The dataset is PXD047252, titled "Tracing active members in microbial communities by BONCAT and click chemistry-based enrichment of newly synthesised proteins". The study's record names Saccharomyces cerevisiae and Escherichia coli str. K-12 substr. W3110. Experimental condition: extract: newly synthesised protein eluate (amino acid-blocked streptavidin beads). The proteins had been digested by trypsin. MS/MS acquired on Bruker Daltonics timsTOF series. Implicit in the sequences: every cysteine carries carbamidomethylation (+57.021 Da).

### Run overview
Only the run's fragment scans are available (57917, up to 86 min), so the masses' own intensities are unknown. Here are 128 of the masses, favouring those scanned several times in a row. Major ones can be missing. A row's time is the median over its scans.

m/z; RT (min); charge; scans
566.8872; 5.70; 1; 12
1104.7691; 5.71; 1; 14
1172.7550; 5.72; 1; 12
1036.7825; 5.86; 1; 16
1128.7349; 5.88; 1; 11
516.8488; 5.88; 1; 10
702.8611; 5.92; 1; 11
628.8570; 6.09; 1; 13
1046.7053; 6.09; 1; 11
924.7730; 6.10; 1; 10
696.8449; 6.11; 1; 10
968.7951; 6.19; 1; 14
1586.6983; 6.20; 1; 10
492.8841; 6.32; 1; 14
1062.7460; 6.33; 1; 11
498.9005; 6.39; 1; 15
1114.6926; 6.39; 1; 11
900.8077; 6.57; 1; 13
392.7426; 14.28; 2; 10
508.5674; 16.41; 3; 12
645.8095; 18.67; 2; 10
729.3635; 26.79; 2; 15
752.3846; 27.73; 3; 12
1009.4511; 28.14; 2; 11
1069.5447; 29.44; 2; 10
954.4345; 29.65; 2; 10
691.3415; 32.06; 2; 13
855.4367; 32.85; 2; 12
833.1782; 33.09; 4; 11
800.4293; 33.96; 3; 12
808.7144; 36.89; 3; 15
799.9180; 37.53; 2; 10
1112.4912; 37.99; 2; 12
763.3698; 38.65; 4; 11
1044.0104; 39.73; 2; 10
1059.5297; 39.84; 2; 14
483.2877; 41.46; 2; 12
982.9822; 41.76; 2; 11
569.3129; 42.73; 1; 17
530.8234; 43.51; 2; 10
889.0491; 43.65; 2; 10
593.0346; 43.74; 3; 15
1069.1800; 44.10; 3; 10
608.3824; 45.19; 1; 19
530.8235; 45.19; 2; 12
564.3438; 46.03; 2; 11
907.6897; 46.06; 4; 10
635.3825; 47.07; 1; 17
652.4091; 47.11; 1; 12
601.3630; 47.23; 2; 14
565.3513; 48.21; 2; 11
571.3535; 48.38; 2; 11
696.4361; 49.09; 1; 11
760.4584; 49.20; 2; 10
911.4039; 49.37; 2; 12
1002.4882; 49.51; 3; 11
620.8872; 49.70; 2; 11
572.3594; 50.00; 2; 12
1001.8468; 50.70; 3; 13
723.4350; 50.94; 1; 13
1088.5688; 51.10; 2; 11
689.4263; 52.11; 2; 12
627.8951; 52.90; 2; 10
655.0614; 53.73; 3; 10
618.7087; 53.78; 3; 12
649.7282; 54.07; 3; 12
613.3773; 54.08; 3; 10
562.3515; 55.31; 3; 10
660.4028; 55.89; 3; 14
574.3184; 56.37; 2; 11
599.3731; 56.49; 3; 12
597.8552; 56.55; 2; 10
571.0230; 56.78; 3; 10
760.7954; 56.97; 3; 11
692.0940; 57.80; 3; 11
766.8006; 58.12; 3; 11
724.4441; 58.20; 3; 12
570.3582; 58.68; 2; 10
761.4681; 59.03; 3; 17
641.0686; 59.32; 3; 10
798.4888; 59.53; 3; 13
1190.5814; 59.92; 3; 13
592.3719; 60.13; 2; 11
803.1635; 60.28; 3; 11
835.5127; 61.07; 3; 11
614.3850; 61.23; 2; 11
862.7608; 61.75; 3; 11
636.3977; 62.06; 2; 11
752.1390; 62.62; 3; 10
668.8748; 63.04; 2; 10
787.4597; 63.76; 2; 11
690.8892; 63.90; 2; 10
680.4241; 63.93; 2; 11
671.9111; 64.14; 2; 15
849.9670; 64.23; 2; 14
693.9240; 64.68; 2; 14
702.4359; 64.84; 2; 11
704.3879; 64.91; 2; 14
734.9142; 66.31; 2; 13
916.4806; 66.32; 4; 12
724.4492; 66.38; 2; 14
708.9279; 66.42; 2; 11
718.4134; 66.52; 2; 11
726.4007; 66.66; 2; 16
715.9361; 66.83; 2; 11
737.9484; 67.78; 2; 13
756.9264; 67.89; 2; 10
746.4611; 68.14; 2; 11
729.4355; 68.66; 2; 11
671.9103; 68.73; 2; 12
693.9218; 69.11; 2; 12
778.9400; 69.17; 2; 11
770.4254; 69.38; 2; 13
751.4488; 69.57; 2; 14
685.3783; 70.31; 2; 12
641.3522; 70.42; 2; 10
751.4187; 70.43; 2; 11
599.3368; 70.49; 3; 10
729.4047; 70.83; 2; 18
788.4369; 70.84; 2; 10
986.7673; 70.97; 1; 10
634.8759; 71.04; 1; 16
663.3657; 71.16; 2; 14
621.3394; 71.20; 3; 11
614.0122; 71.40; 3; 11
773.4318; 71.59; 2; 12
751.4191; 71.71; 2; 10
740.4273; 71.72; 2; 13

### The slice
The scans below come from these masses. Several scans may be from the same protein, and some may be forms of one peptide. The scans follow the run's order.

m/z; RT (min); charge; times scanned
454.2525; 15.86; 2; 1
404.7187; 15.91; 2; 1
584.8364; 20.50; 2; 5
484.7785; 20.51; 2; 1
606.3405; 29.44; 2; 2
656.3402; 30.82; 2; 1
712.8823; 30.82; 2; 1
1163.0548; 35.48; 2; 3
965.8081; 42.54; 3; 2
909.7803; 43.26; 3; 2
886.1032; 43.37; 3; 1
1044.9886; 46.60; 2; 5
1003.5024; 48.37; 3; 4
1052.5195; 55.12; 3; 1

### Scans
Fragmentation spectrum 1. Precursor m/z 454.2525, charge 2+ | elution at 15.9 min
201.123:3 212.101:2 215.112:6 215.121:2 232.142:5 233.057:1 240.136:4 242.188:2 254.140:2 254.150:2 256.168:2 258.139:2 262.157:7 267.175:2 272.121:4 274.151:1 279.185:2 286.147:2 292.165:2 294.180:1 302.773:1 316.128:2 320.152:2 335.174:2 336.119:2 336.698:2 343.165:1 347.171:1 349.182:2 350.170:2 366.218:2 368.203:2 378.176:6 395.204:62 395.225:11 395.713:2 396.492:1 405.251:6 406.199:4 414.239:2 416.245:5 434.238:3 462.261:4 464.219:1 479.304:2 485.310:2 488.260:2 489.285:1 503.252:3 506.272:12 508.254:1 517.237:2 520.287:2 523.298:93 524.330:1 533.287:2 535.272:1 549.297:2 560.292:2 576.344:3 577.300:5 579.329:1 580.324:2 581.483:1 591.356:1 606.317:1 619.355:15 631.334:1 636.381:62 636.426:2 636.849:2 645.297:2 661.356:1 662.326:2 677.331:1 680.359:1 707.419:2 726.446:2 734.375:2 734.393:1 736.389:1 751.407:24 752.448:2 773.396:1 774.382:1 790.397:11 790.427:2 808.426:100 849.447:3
Match: VGDLKYGR
Reliability: 0.99
Marked peaks:
ion	m/z
y2-17	215.112
y2	232.142
LK internal	242.188
y4^2	262.157
b3	272.121
KY internal	292.165
y3-17	378.176
y3	395.204
y7-18^2	395.713
LKY internal	405.251
y4-17	506.272
y4	523.298
y5-17	619.355
y5	636.381
y6-17	734.375
y6	751.407
y7-18	790.427
y7	808.426

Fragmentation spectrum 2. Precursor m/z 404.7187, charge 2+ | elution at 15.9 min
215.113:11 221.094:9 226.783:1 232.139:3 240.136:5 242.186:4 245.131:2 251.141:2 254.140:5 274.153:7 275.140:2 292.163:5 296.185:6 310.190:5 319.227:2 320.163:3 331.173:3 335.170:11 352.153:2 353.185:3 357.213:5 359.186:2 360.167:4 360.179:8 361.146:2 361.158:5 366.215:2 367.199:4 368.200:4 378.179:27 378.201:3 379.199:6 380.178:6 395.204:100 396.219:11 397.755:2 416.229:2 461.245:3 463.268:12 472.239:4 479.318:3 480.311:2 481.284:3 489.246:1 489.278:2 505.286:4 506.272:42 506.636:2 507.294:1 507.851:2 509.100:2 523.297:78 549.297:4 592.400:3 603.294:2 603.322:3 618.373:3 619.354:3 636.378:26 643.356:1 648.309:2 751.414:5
Against scan 1, the neutral mass is about 99.07 Da lighter. Shared peaks include scan 1's y2, y3, y4, y5 and y6.
Match: GDLKYGR
Reliability: 0.99
Marked peaks:
ion	m/z
y2-17	215.113
y2	232.139
LK internal	242.186
KY internal	292.163
DLK internal	357.213
y6-18^2	367.199
y3-17	378.179
y3	395.204
b4-18	396.219
y4-18	505.286
y4-17	506.272
y4	523.297
y5-17	619.354
y5	636.378
y6	751.414

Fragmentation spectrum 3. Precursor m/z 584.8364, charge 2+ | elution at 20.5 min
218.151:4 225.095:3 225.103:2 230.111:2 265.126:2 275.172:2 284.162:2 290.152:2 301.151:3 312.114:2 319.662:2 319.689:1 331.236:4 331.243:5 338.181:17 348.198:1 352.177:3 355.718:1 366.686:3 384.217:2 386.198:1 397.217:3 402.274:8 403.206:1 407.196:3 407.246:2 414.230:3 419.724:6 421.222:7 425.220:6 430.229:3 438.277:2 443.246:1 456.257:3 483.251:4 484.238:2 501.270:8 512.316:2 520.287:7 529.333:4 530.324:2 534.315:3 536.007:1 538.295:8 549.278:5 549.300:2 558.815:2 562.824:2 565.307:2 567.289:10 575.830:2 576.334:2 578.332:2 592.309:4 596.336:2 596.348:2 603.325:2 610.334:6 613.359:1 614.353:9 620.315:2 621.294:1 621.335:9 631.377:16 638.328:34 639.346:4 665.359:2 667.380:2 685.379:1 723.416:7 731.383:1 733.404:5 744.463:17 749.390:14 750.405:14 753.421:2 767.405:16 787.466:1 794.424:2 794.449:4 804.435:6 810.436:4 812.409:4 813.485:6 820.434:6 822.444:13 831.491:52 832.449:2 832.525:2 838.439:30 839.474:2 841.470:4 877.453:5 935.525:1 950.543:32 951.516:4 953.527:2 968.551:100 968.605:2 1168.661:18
Match: TVHSLTQALAK
Reliability: 0.99
Marked peaks:
ion	m/z
y2	218.151
TQA internal	301.151
y3	331.236
b3	338.181
a4	397.217
y4	402.274
b4-18	407.196
y8-18^2	407.246
b8^2	419.724
b4	425.220
SLTQ internal	430.229
b5-18	520.287
y5	530.324
y10^2	534.315
b5	538.295
precursor-18^2	575.830
precursor-17^2	576.334
y6-18	613.359
y6-17	614.353
b6-18	621.335
y6	631.377
b6	639.346
y7	744.463
b7-18	749.390
b7	767.405
y8-18	813.485
b8-18	820.434
y8	831.491
b8	838.439
y9-18	950.543
b9	951.516
y9	968.551
precursor	1168.661

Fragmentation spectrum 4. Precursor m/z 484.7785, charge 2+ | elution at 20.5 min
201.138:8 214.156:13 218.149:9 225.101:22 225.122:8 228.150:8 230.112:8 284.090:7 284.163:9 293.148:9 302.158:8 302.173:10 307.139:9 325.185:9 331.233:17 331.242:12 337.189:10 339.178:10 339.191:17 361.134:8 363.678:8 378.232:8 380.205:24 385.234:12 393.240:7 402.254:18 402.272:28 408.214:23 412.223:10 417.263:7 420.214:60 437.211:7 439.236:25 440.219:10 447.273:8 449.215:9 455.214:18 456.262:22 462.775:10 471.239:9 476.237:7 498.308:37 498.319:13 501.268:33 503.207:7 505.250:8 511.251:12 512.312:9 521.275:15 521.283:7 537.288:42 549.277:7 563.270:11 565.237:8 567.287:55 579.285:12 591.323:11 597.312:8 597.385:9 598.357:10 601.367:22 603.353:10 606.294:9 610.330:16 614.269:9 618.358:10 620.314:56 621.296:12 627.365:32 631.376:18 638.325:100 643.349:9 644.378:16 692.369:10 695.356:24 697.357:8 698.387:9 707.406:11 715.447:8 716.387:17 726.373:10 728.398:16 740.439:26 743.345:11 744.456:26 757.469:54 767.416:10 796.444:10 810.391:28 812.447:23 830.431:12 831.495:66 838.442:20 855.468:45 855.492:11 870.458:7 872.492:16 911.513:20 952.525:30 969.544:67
Against scan 3, this peptide measures about 200.12 Da lighter. Shared peaks include scan 3's y2, y3, y4, y6, y7 and y8. Moved by the same mass: scan 3's b4 to 225.101 (b2 here), b6 to 439.236 (b4 here), b7 to 567.287 (b5 here), b8 to 638.325 (b6 here).
Match: HSLTQALAK
Reliability: 0.99
Marked peaks:
ion	m/z
y2	218.149
b2	225.101
SLT internal	302.173
y3	331.233
y4	402.272
b4	439.236
b5-18	549.277
b5	567.287
a6	610.330
b6-18	620.314
b6-17	621.296
y6	631.376
b6	638.325
y7	744.456
y8	831.495

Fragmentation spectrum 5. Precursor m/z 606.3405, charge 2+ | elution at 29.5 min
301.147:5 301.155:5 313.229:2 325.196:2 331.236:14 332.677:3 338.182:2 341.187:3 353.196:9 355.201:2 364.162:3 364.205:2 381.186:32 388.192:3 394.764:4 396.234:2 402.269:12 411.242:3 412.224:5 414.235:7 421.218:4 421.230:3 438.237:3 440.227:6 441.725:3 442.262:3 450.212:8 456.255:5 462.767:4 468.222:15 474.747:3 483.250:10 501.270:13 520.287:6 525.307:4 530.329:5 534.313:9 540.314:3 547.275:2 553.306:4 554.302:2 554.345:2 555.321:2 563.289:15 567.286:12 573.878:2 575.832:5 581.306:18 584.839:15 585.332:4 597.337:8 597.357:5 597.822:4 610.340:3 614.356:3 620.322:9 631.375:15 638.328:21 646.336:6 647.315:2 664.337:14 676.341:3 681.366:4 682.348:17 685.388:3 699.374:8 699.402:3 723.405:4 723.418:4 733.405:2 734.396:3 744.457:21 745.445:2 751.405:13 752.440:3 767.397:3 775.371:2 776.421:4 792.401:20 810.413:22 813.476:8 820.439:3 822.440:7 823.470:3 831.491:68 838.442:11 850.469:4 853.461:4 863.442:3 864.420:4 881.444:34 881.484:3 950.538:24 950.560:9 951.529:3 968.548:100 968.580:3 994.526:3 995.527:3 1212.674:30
Compared with scan 3, this peptide measures about 43.01 Da heavier. The peaks in common include scan 3's y3, y4, y5, y6, y7, y8, y9 and y10^2. Moved by the same mass: that scan's b3 to 381.186, b4 to 468.222, b5 to 581.306, b6 to 682.348, b7 to 810.413.
Match: (carb)-TVHSLTQALAK
Reliability: 0.90
Marked peaks:
ion	m/z
TQA internal	301.147
y3	331.236
b6-18^2	332.677
HSL internal	338.182
a3	353.196
b3	381.186
y4	402.269
LTQA internal	414.235
a4	440.227
b4-18	450.212
b4	468.222
y10-18^2	525.307
y5	530.329
y10^2	534.313
a5	553.306
b5-18	563.289
b5	581.306
precursor-18^2	597.337
precursor-17^2	597.822
y6-17	614.356
y6	631.375
b6-18	664.337
b6	682.348
y7	744.457
b7-18	792.401
b7	810.413
y8-18	813.476
y8	831.491
b8-18	863.442
b8-17	864.420
b8	881.444
y9-18	950.538
y9-17	951.529
y9	968.548
b9	994.526
b9 isotope	995.527

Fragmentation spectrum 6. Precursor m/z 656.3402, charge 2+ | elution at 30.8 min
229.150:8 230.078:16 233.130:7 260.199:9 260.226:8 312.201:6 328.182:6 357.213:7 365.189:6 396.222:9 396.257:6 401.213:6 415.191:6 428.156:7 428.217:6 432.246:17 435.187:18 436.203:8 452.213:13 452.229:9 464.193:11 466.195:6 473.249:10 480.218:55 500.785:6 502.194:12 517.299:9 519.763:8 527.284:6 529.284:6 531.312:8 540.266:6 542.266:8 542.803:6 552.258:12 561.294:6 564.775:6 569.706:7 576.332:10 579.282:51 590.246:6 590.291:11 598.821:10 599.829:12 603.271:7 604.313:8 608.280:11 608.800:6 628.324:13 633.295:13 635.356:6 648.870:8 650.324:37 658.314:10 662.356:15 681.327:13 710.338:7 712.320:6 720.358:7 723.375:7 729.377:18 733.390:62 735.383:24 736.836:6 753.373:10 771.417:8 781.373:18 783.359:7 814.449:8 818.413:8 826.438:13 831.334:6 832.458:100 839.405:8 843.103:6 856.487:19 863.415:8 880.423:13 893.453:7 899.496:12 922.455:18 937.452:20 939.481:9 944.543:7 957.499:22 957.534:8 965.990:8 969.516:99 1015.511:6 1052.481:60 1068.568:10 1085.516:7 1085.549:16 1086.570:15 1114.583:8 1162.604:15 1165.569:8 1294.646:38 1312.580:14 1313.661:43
Match: DNLHVAMVGDLK
Reliability: 0.99
Marked peaks:
ion	m/z
b2	230.078
y2	260.199
y3-18	357.213
NLH internal	365.189
y4	432.246
b4	480.218
y5	531.312
b5	579.282
y11^2	598.821
b6-17	633.295
b6	650.324
y6	662.356
y7	733.390
a7	753.373
b7	781.373
y8-18	814.449
y8	832.458
b8-17	863.415
b8	880.423
b9	937.452
y9	969.516
b10	1052.481
b11	1165.569

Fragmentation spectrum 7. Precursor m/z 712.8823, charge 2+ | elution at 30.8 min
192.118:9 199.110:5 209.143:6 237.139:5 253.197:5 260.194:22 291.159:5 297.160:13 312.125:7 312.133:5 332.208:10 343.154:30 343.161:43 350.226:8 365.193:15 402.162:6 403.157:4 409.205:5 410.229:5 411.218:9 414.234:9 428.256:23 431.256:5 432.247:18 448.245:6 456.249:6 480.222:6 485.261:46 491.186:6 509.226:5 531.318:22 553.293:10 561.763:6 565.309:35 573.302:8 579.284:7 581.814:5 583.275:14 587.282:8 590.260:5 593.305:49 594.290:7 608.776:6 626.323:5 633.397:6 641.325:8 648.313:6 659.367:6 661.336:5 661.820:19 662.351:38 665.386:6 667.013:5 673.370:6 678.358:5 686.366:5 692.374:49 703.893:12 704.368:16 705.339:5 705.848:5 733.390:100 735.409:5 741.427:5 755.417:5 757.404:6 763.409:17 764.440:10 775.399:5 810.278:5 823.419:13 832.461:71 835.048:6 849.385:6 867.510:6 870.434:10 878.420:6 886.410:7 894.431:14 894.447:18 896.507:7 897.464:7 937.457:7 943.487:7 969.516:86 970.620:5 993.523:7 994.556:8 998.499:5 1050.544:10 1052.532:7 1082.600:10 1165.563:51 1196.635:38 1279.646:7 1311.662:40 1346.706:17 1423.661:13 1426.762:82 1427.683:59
Relative to scan 6, this peptide measures about 113.08 Da heavier. The peaks in common include that scan's y2, y4, y5, y6, y7, y8 and y9. Moved by the same mass: that scan's b2 to 343.161 (b3 here), b4 to 593.305 (b5 here), b5 to 692.374 (b6 here), b6 to 763.409 (b7 here), b7 to 894.447 (b8 here).
Match: LDNLHVAMVGDLK
Reliability: 0.99
Marked peaks:
ion	m/z
y2	260.194
b3	343.161
NLH internal	365.193
y4-18	414.234
y4	432.247
b4	456.249
DNLH internal	480.222
y9^2	485.261
y5	531.318
a5	565.309
b5	593.305
y6	662.351
b6	692.374
precursor-17^2	704.368
y7	733.390
a7	735.409
b7	763.409
y8	832.461
b8	894.447
y9	969.516
b9	993.523
b10	1050.544
y10	1082.600
b11	1165.563
y11	1196.635
y12	1311.662

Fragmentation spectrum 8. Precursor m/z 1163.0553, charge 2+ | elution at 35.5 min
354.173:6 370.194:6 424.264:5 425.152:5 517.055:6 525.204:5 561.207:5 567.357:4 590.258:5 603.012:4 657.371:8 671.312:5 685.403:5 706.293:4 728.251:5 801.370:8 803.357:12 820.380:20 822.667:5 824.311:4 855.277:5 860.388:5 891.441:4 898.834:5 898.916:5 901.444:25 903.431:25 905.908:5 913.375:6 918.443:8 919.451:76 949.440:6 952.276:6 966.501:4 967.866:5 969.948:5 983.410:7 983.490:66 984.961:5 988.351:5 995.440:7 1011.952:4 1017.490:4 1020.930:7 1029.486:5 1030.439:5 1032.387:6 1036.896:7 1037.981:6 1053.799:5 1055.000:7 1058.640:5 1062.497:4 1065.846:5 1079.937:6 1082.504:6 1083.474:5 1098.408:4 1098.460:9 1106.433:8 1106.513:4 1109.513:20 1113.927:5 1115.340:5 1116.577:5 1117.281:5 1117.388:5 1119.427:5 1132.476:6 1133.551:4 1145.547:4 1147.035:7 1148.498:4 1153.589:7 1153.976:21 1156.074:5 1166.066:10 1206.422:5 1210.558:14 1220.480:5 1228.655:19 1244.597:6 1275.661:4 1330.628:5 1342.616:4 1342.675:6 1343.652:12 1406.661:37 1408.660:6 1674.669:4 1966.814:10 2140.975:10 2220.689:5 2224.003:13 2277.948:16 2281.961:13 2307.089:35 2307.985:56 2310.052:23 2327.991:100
Match: LATEFSGNVPVLNAGDGSNQHPT
Reliability: 0.90
Marked peaks:
ion	m/z
y3	354.173
b8-17	803.357
b8	820.380
b9-18	901.444
b9	919.451
y10	983.410
y20-17^2	1011.952
b21^2	1055.000
y21-17^2	1062.497
y22^2	1106.513
y12	1210.558
b12	1228.655
b13	1342.675
y14	1406.661
y21	2140.975

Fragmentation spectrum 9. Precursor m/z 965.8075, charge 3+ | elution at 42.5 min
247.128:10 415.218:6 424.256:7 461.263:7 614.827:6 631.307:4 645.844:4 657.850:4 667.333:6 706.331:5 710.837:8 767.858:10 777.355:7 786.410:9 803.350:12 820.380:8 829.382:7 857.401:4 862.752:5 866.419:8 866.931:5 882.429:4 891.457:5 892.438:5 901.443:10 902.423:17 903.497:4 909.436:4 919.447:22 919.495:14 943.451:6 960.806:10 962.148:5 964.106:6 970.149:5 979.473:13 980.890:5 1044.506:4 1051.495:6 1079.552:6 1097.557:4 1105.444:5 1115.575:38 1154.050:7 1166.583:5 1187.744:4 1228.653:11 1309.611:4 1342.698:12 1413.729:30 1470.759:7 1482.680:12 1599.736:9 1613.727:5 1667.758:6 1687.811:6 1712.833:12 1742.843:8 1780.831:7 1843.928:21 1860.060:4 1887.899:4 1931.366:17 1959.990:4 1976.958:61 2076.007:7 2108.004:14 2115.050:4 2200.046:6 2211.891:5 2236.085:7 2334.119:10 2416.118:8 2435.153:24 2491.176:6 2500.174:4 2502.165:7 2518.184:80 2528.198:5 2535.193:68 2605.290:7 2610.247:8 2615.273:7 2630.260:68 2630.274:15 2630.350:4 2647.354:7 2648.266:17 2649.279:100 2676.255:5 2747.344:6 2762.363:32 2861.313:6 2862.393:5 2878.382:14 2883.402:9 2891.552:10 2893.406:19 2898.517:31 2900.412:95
Compared with scan 8, this peptide measures about 570.30 Da heavier. Shared peaks include scan 8's b8, b9, b12 and b13. Shifted by that mass: that scan's y12 to 1780.831 (y17 here), y14 to 1976.958 (y19 here).
Match: LATEFSGNVPVLNAGDGSNQHPTQTLLD
Reliability: 0.99
Marked peaks:
ion	m/z
y2	247.128
b4	415.218
PVLN internal	424.256
y4	461.263
b6-18	631.307
b7	706.331
y15^2	777.355
b8-17	803.350
b8	820.380
a9	891.457
b9-18	901.443
b9-17	902.423
b9	919.447
b11-18	1097.557
b11	1115.575
b23^2	1154.050
y10	1166.583
b12	1228.653
b13	1342.698
b14	1413.729
b15	1470.759
y14	1482.680
y16	1667.758
y17	1780.831
y19	1976.958
y20	2076.007
y23	2334.119
b24	2435.153
b25-18	2518.184
y25	2610.247
b26	2649.279
b27	2762.363

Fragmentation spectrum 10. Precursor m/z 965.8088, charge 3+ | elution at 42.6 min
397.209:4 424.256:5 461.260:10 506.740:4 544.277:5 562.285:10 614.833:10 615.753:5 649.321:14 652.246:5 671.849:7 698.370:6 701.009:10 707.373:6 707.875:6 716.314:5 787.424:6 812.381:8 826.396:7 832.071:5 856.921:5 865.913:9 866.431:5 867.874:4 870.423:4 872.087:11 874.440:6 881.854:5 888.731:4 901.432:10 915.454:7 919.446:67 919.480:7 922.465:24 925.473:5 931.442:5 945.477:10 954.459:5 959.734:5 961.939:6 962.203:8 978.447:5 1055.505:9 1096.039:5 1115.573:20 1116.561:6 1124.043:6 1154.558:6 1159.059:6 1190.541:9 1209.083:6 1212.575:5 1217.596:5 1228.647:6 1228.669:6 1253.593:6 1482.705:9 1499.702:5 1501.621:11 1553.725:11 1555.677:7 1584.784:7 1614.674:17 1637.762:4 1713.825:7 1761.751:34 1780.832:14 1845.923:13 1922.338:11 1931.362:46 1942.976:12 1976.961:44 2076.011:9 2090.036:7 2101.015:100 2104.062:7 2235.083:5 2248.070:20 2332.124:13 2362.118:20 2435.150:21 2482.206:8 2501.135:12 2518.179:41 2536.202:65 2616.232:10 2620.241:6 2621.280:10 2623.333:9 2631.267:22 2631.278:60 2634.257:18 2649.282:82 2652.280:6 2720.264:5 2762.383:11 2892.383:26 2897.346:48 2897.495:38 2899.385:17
Same precursor as scan 9 and at about the same time. Shared peaks include that scan's b24, b26, b27, y4, y14, y17, y19 and y20.
Match: LATEFSGNVPVLNAGDGSNQHPTQTLLD
Reliability: 0.99
Marked peaks:
ion	m/z
b4-18	397.209
PVLN internal	424.256
y4	461.260
b5-18	544.277
b5	562.285
b6	649.321
y7	787.424
b9-18	901.432
b9	919.446
y18-18^2	931.442
b11	1115.573
y22^2	1124.043
y23-17^2	1159.059
b24-18^2	1209.083
b12	1228.647
y11	1253.593
y14	1482.705
y15	1553.725
y17	1780.832
y19	1976.961
y20	2076.011
b24	2435.150
b25-18	2518.179
b25	2536.202
a26	2621.280
b26-18	2631.278
b26	2649.282
b27	2762.383

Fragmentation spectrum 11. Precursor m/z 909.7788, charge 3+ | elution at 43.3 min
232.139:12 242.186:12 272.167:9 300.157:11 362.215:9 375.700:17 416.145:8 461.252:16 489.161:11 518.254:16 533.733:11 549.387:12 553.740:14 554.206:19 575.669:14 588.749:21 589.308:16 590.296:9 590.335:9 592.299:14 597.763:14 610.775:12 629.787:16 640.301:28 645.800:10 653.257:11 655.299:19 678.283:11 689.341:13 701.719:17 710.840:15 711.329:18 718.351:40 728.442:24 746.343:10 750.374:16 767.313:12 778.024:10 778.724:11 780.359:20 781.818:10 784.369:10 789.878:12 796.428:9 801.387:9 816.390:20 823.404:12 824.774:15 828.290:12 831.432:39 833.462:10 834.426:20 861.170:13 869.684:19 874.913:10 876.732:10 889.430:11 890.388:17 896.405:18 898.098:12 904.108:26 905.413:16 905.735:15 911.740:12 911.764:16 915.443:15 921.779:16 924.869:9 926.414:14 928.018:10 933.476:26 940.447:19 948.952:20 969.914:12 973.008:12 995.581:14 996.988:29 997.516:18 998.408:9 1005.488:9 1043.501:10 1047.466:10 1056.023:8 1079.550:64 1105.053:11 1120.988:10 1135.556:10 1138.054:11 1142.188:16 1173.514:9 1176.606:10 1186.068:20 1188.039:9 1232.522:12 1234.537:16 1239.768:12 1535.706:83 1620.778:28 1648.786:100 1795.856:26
Match: AGDGSNQHPTQTLLDLFTIQETQGR
Reliability: 0.90
Marked peaks:
ion	m/z
y2	232.139
y4	461.252
b12-18^2	588.749
y5	590.296
b12^2	597.763
b13-17^2	645.800
b14^2	710.840
y6	718.351
b8	767.313
b16-17^2	816.390
y7	831.432
b17-18^2	889.430
precursor-17^3	904.108
y8-17	915.443
b18-17^2	940.447
b18^2	948.952
b19-17^2	996.988
b19^2	1005.488
y9	1079.550
y19-17^2	1105.053
b15	1535.706
b16	1648.786
b17	1795.856

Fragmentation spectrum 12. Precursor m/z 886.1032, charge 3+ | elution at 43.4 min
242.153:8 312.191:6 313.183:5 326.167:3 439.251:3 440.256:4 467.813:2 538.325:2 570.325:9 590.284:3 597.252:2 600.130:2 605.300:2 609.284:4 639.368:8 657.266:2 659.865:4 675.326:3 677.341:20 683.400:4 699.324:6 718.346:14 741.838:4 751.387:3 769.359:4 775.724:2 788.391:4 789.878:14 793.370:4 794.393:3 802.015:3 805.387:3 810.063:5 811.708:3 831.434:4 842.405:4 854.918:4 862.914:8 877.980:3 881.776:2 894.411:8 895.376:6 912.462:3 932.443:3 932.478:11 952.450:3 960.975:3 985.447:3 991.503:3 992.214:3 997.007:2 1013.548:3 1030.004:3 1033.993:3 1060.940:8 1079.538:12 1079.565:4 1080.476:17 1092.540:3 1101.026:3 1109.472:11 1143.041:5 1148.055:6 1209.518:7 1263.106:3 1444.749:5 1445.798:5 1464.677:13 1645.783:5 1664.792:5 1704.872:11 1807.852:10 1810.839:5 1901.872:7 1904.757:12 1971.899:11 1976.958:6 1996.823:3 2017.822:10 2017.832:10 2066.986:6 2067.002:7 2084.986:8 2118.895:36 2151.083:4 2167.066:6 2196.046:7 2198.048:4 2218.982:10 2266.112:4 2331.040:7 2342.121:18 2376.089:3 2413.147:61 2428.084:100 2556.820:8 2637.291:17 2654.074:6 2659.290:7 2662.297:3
Relative to scan 11, this peptide measures about 71.03 Da lighter. The peaks in common include scan 11's y5, y6, y7 and y9. Shifted by that mass, divided by the ion's charge: scan 11's b14^2 to 675.326 (b13^2 here), b15 to 1464.677 (b14 here).
Match: GDGSNQHPTQTLLDLFTIQETQGR
Reliability: 0.65
Alternatives: none of these (prob. 0.35)
Marked peaks:
ion	m/z
y5	590.284
b13^2	675.326
y6	718.346
y7	831.434
b16^2	862.914
y8	932.478
b18-18^2	960.975
b19^2	1033.993
y9	1079.538
b14	1464.677
b17-18	1807.852
b19	2067.002
b20	2196.046

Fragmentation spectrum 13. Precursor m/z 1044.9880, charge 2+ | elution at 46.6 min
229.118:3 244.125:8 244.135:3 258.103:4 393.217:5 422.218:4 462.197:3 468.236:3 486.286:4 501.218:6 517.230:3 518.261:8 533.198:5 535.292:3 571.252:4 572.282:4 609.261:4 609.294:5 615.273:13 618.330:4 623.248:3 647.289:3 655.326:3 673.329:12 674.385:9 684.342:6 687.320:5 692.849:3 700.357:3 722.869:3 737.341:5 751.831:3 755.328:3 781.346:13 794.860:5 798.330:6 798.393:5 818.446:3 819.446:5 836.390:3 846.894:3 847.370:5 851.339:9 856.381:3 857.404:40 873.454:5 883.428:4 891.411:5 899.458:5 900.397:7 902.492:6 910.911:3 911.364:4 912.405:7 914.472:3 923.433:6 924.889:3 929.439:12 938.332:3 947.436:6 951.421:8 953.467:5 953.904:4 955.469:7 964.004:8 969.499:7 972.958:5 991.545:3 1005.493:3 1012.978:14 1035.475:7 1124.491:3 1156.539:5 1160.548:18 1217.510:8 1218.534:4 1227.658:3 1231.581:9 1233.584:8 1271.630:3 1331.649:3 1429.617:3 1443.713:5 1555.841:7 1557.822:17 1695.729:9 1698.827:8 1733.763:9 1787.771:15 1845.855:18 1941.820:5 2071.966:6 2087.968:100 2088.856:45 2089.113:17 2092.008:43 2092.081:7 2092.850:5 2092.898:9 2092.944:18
Match: FDGNRFYFIAPDALAM(ox)PQ
Reliability: 0.45
Alternatives: none of these (prob. 0.55)
Marked peaks:
ion	m/z
y2	244.125
y4	462.197
b6	737.341
b7	900.397
y9-17	912.405
b16^2	923.433
y9	929.439
b9	1160.548
b10	1231.581
b15	1698.827
b16	1845.855

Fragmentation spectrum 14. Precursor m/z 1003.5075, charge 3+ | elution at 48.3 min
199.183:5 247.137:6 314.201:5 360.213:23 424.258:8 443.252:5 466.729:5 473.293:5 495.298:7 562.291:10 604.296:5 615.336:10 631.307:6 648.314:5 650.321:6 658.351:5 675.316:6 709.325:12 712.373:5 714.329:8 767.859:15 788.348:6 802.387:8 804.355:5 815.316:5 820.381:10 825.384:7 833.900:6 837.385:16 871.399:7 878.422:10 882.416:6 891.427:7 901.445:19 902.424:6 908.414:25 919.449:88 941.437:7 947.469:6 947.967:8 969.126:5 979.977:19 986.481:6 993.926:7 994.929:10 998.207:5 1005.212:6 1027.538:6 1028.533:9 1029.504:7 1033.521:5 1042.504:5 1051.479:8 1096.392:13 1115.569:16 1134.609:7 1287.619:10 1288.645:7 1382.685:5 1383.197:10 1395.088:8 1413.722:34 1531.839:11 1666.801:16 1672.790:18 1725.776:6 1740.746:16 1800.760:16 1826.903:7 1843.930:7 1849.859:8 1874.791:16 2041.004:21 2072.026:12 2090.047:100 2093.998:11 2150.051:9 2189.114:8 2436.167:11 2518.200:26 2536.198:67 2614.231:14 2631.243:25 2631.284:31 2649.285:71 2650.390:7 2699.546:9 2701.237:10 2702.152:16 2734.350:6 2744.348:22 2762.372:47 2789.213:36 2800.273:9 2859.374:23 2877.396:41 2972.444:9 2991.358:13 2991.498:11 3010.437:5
Against scan 10, this peptide measures about 113.10 Da heavier. Shared peaks include scan 10's b5, b9, b11, b25, b26 and b27. Moved by the same mass: scan 10's y15 to 1666.801 (y16 here), y19 to 2090.047 (y20 here), y20 to 2189.114 (y21 here).
Match: LATEFSGNVPVLNAGDGSNQHPTQTLLDL
Reliability: 0.90
Marked peaks:
ion	m/z
y3	360.213
PVLN internal	424.258
TLLD internal	443.252
y4	473.293
b5	562.291
b6-18	631.307
b8	820.381
y16-17^2	825.384
y16^2	833.900
y17-17^2	882.416
b9-18	901.445
b9-17	902.424
b9	919.449
y18^2	947.469
y18^2 isotope	947.967
b11	1115.569
y25-18^2	1288.645
b14	1413.722
y16	1666.801
y20-18	2072.026
y20	2090.047
y21	2189.114
b25-18	2518.200
b25	2536.198
b26-18	2631.284
b26	2649.285
b27-18	2744.348
b27	2762.372
b28-18	2859.374
b28	2877.396

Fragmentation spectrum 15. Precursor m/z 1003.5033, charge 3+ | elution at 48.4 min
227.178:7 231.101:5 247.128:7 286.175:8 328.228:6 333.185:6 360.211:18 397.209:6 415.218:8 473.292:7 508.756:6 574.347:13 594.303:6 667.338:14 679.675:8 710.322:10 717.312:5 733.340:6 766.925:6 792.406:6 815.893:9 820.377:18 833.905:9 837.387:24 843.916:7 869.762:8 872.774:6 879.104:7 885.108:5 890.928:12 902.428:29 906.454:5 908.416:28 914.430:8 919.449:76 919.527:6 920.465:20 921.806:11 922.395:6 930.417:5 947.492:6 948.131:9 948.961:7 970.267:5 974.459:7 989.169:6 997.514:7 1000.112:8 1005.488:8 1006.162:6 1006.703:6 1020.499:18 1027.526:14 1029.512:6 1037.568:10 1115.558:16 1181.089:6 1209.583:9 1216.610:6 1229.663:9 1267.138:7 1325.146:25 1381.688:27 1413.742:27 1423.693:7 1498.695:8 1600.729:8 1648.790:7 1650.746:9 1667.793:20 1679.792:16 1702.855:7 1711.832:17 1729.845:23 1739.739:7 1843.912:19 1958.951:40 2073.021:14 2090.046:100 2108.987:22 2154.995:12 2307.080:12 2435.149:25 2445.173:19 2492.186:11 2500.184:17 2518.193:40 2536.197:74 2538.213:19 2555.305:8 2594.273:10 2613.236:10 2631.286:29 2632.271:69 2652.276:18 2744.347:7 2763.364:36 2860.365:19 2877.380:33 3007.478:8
Same precursor as scan 14 and at about the same time. The peaks in common include that scan's b11, b14, b25, b28, y3, y4, y16^2 and y20.
Match: LATEFSGNVPVLNAGDGSNQHPTQTLLDL
Reliability: 0.99
Marked peaks:
ion	m/z
y2	247.128
b3	286.175
y3	360.211
b4-18	397.209
b4	415.218
y4	473.292
y5	574.347
b8	820.377
y16^2	833.905
y17^2	890.928
b9-17	902.428
b9	919.449
precursor-18^3	997.514
y9	1037.568
b11	1115.558
b24-17^2	1209.583
b26^2	1325.146
b27^2	1381.688
b14	1413.742
y13	1423.693
y16-18	1648.790
b18-18	1711.832
b18	1729.845
y20-17	2073.021
y20	2090.046
b21	2108.987
b23	2307.080
b24	2435.149
b25-18	2518.193
b25	2536.197
y25	2594.273
b26-18	2631.286
b26-17	2632.271
b27-18	2744.347
b28-17	2860.365
b28	2877.380

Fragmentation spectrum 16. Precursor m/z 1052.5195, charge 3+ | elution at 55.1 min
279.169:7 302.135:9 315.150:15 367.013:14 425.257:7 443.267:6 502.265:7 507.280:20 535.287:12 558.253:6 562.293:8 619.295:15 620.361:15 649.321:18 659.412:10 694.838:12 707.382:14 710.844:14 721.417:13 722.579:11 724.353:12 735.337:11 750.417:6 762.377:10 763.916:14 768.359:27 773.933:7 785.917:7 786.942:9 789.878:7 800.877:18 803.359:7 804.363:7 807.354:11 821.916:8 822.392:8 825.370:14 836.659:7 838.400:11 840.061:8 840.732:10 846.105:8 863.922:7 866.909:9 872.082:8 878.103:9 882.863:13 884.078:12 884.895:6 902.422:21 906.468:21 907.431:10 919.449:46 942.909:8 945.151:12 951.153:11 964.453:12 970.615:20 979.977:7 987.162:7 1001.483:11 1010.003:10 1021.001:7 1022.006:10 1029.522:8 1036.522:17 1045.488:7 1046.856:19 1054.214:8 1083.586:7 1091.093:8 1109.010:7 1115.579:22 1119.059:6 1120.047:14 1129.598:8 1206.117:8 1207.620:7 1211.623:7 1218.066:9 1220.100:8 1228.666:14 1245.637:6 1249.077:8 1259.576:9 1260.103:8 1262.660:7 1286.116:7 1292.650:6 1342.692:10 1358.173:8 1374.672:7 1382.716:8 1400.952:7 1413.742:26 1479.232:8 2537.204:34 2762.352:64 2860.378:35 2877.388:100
Relative to scan 14, the neutral mass is about 147.04 Da heavier. Recurring here: scan 14's b5, b9, b11, b14, b27 and b28. Shifted by that mass, divided by the ion's charge: that scan's y16^2 to 907.431 (y17^2 here), y18^2 to 1021.001 (y19^2 here).
Match: LATEFSGNVPVLNAGDGSNQHPTQTLLDLF
Reliability: 0.90
Marked peaks:
ion	m/z
y2	279.169
ATE internal	302.135
y4	507.280
b5	562.293
y5	620.361
b6	649.321
y6	721.417
b8-17	803.359
b9-17	902.422
y17^2	907.431
b9	919.449
y18^2	964.453
y19^2	1021.001
precursor-17^3	1046.856
b11	1115.579
y21^2	1119.059
b12-17	1211.623
b24^2	1218.066
b12	1228.666
y24-17^2	1245.637
b25-17^2	1260.103
b13	1342.692
b14	1413.742
b27	2762.352
b28-17	2860.378
b28	2877.388

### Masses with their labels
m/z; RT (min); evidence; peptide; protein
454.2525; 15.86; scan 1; VGDLKYGR; pyrB
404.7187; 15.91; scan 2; GDLKYGR; pyrB
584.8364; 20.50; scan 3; TVHSLTQALAK; pyrB
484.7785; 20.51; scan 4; HSLTQALAK; pyrB
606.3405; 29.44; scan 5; (carb)-TVHSLTQALAK; pyrB
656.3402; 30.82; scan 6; DNLHVAMVGDLK; pyrB
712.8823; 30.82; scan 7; LDNLHVAMVGDLK; pyrB
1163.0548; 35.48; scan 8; LATEFSGNVPVLNAGDGSNQHPT; pyrB
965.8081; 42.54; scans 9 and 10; LATEFSGNVPVLNAGDGSNQHPTQTLLD; pyrB
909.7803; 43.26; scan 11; AGDGSNQHPTQTLLDLFTIQETQGR; pyrB
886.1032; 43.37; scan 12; GDGSNQHPTQTLLDLFTIQETQGR (uncertain); pyrB, if the peptide is right
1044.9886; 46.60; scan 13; FDGNRFYFIAPDALAM(ox)PQ (only a guess); pyrB, if the peptide is right
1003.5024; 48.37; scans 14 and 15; LATEFSGNVPVLNAGDGSNQHPTQTLLDL; pyrB
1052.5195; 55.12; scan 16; LATEFSGNVPVLNAGDGSNQHPTQTLLDLF; pyrB

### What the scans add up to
- Scans 1, 2, 3, 4, 5, 6, 7, 8, 9, 10, 11, 14, 15 and 16: 11 peptides of Aspartate carbamoyltransferase catalytic subunit (pyrB, P0A788). These scans cover residues 115-179 of its 311 residues. Scans 12 and 13 may belong here too.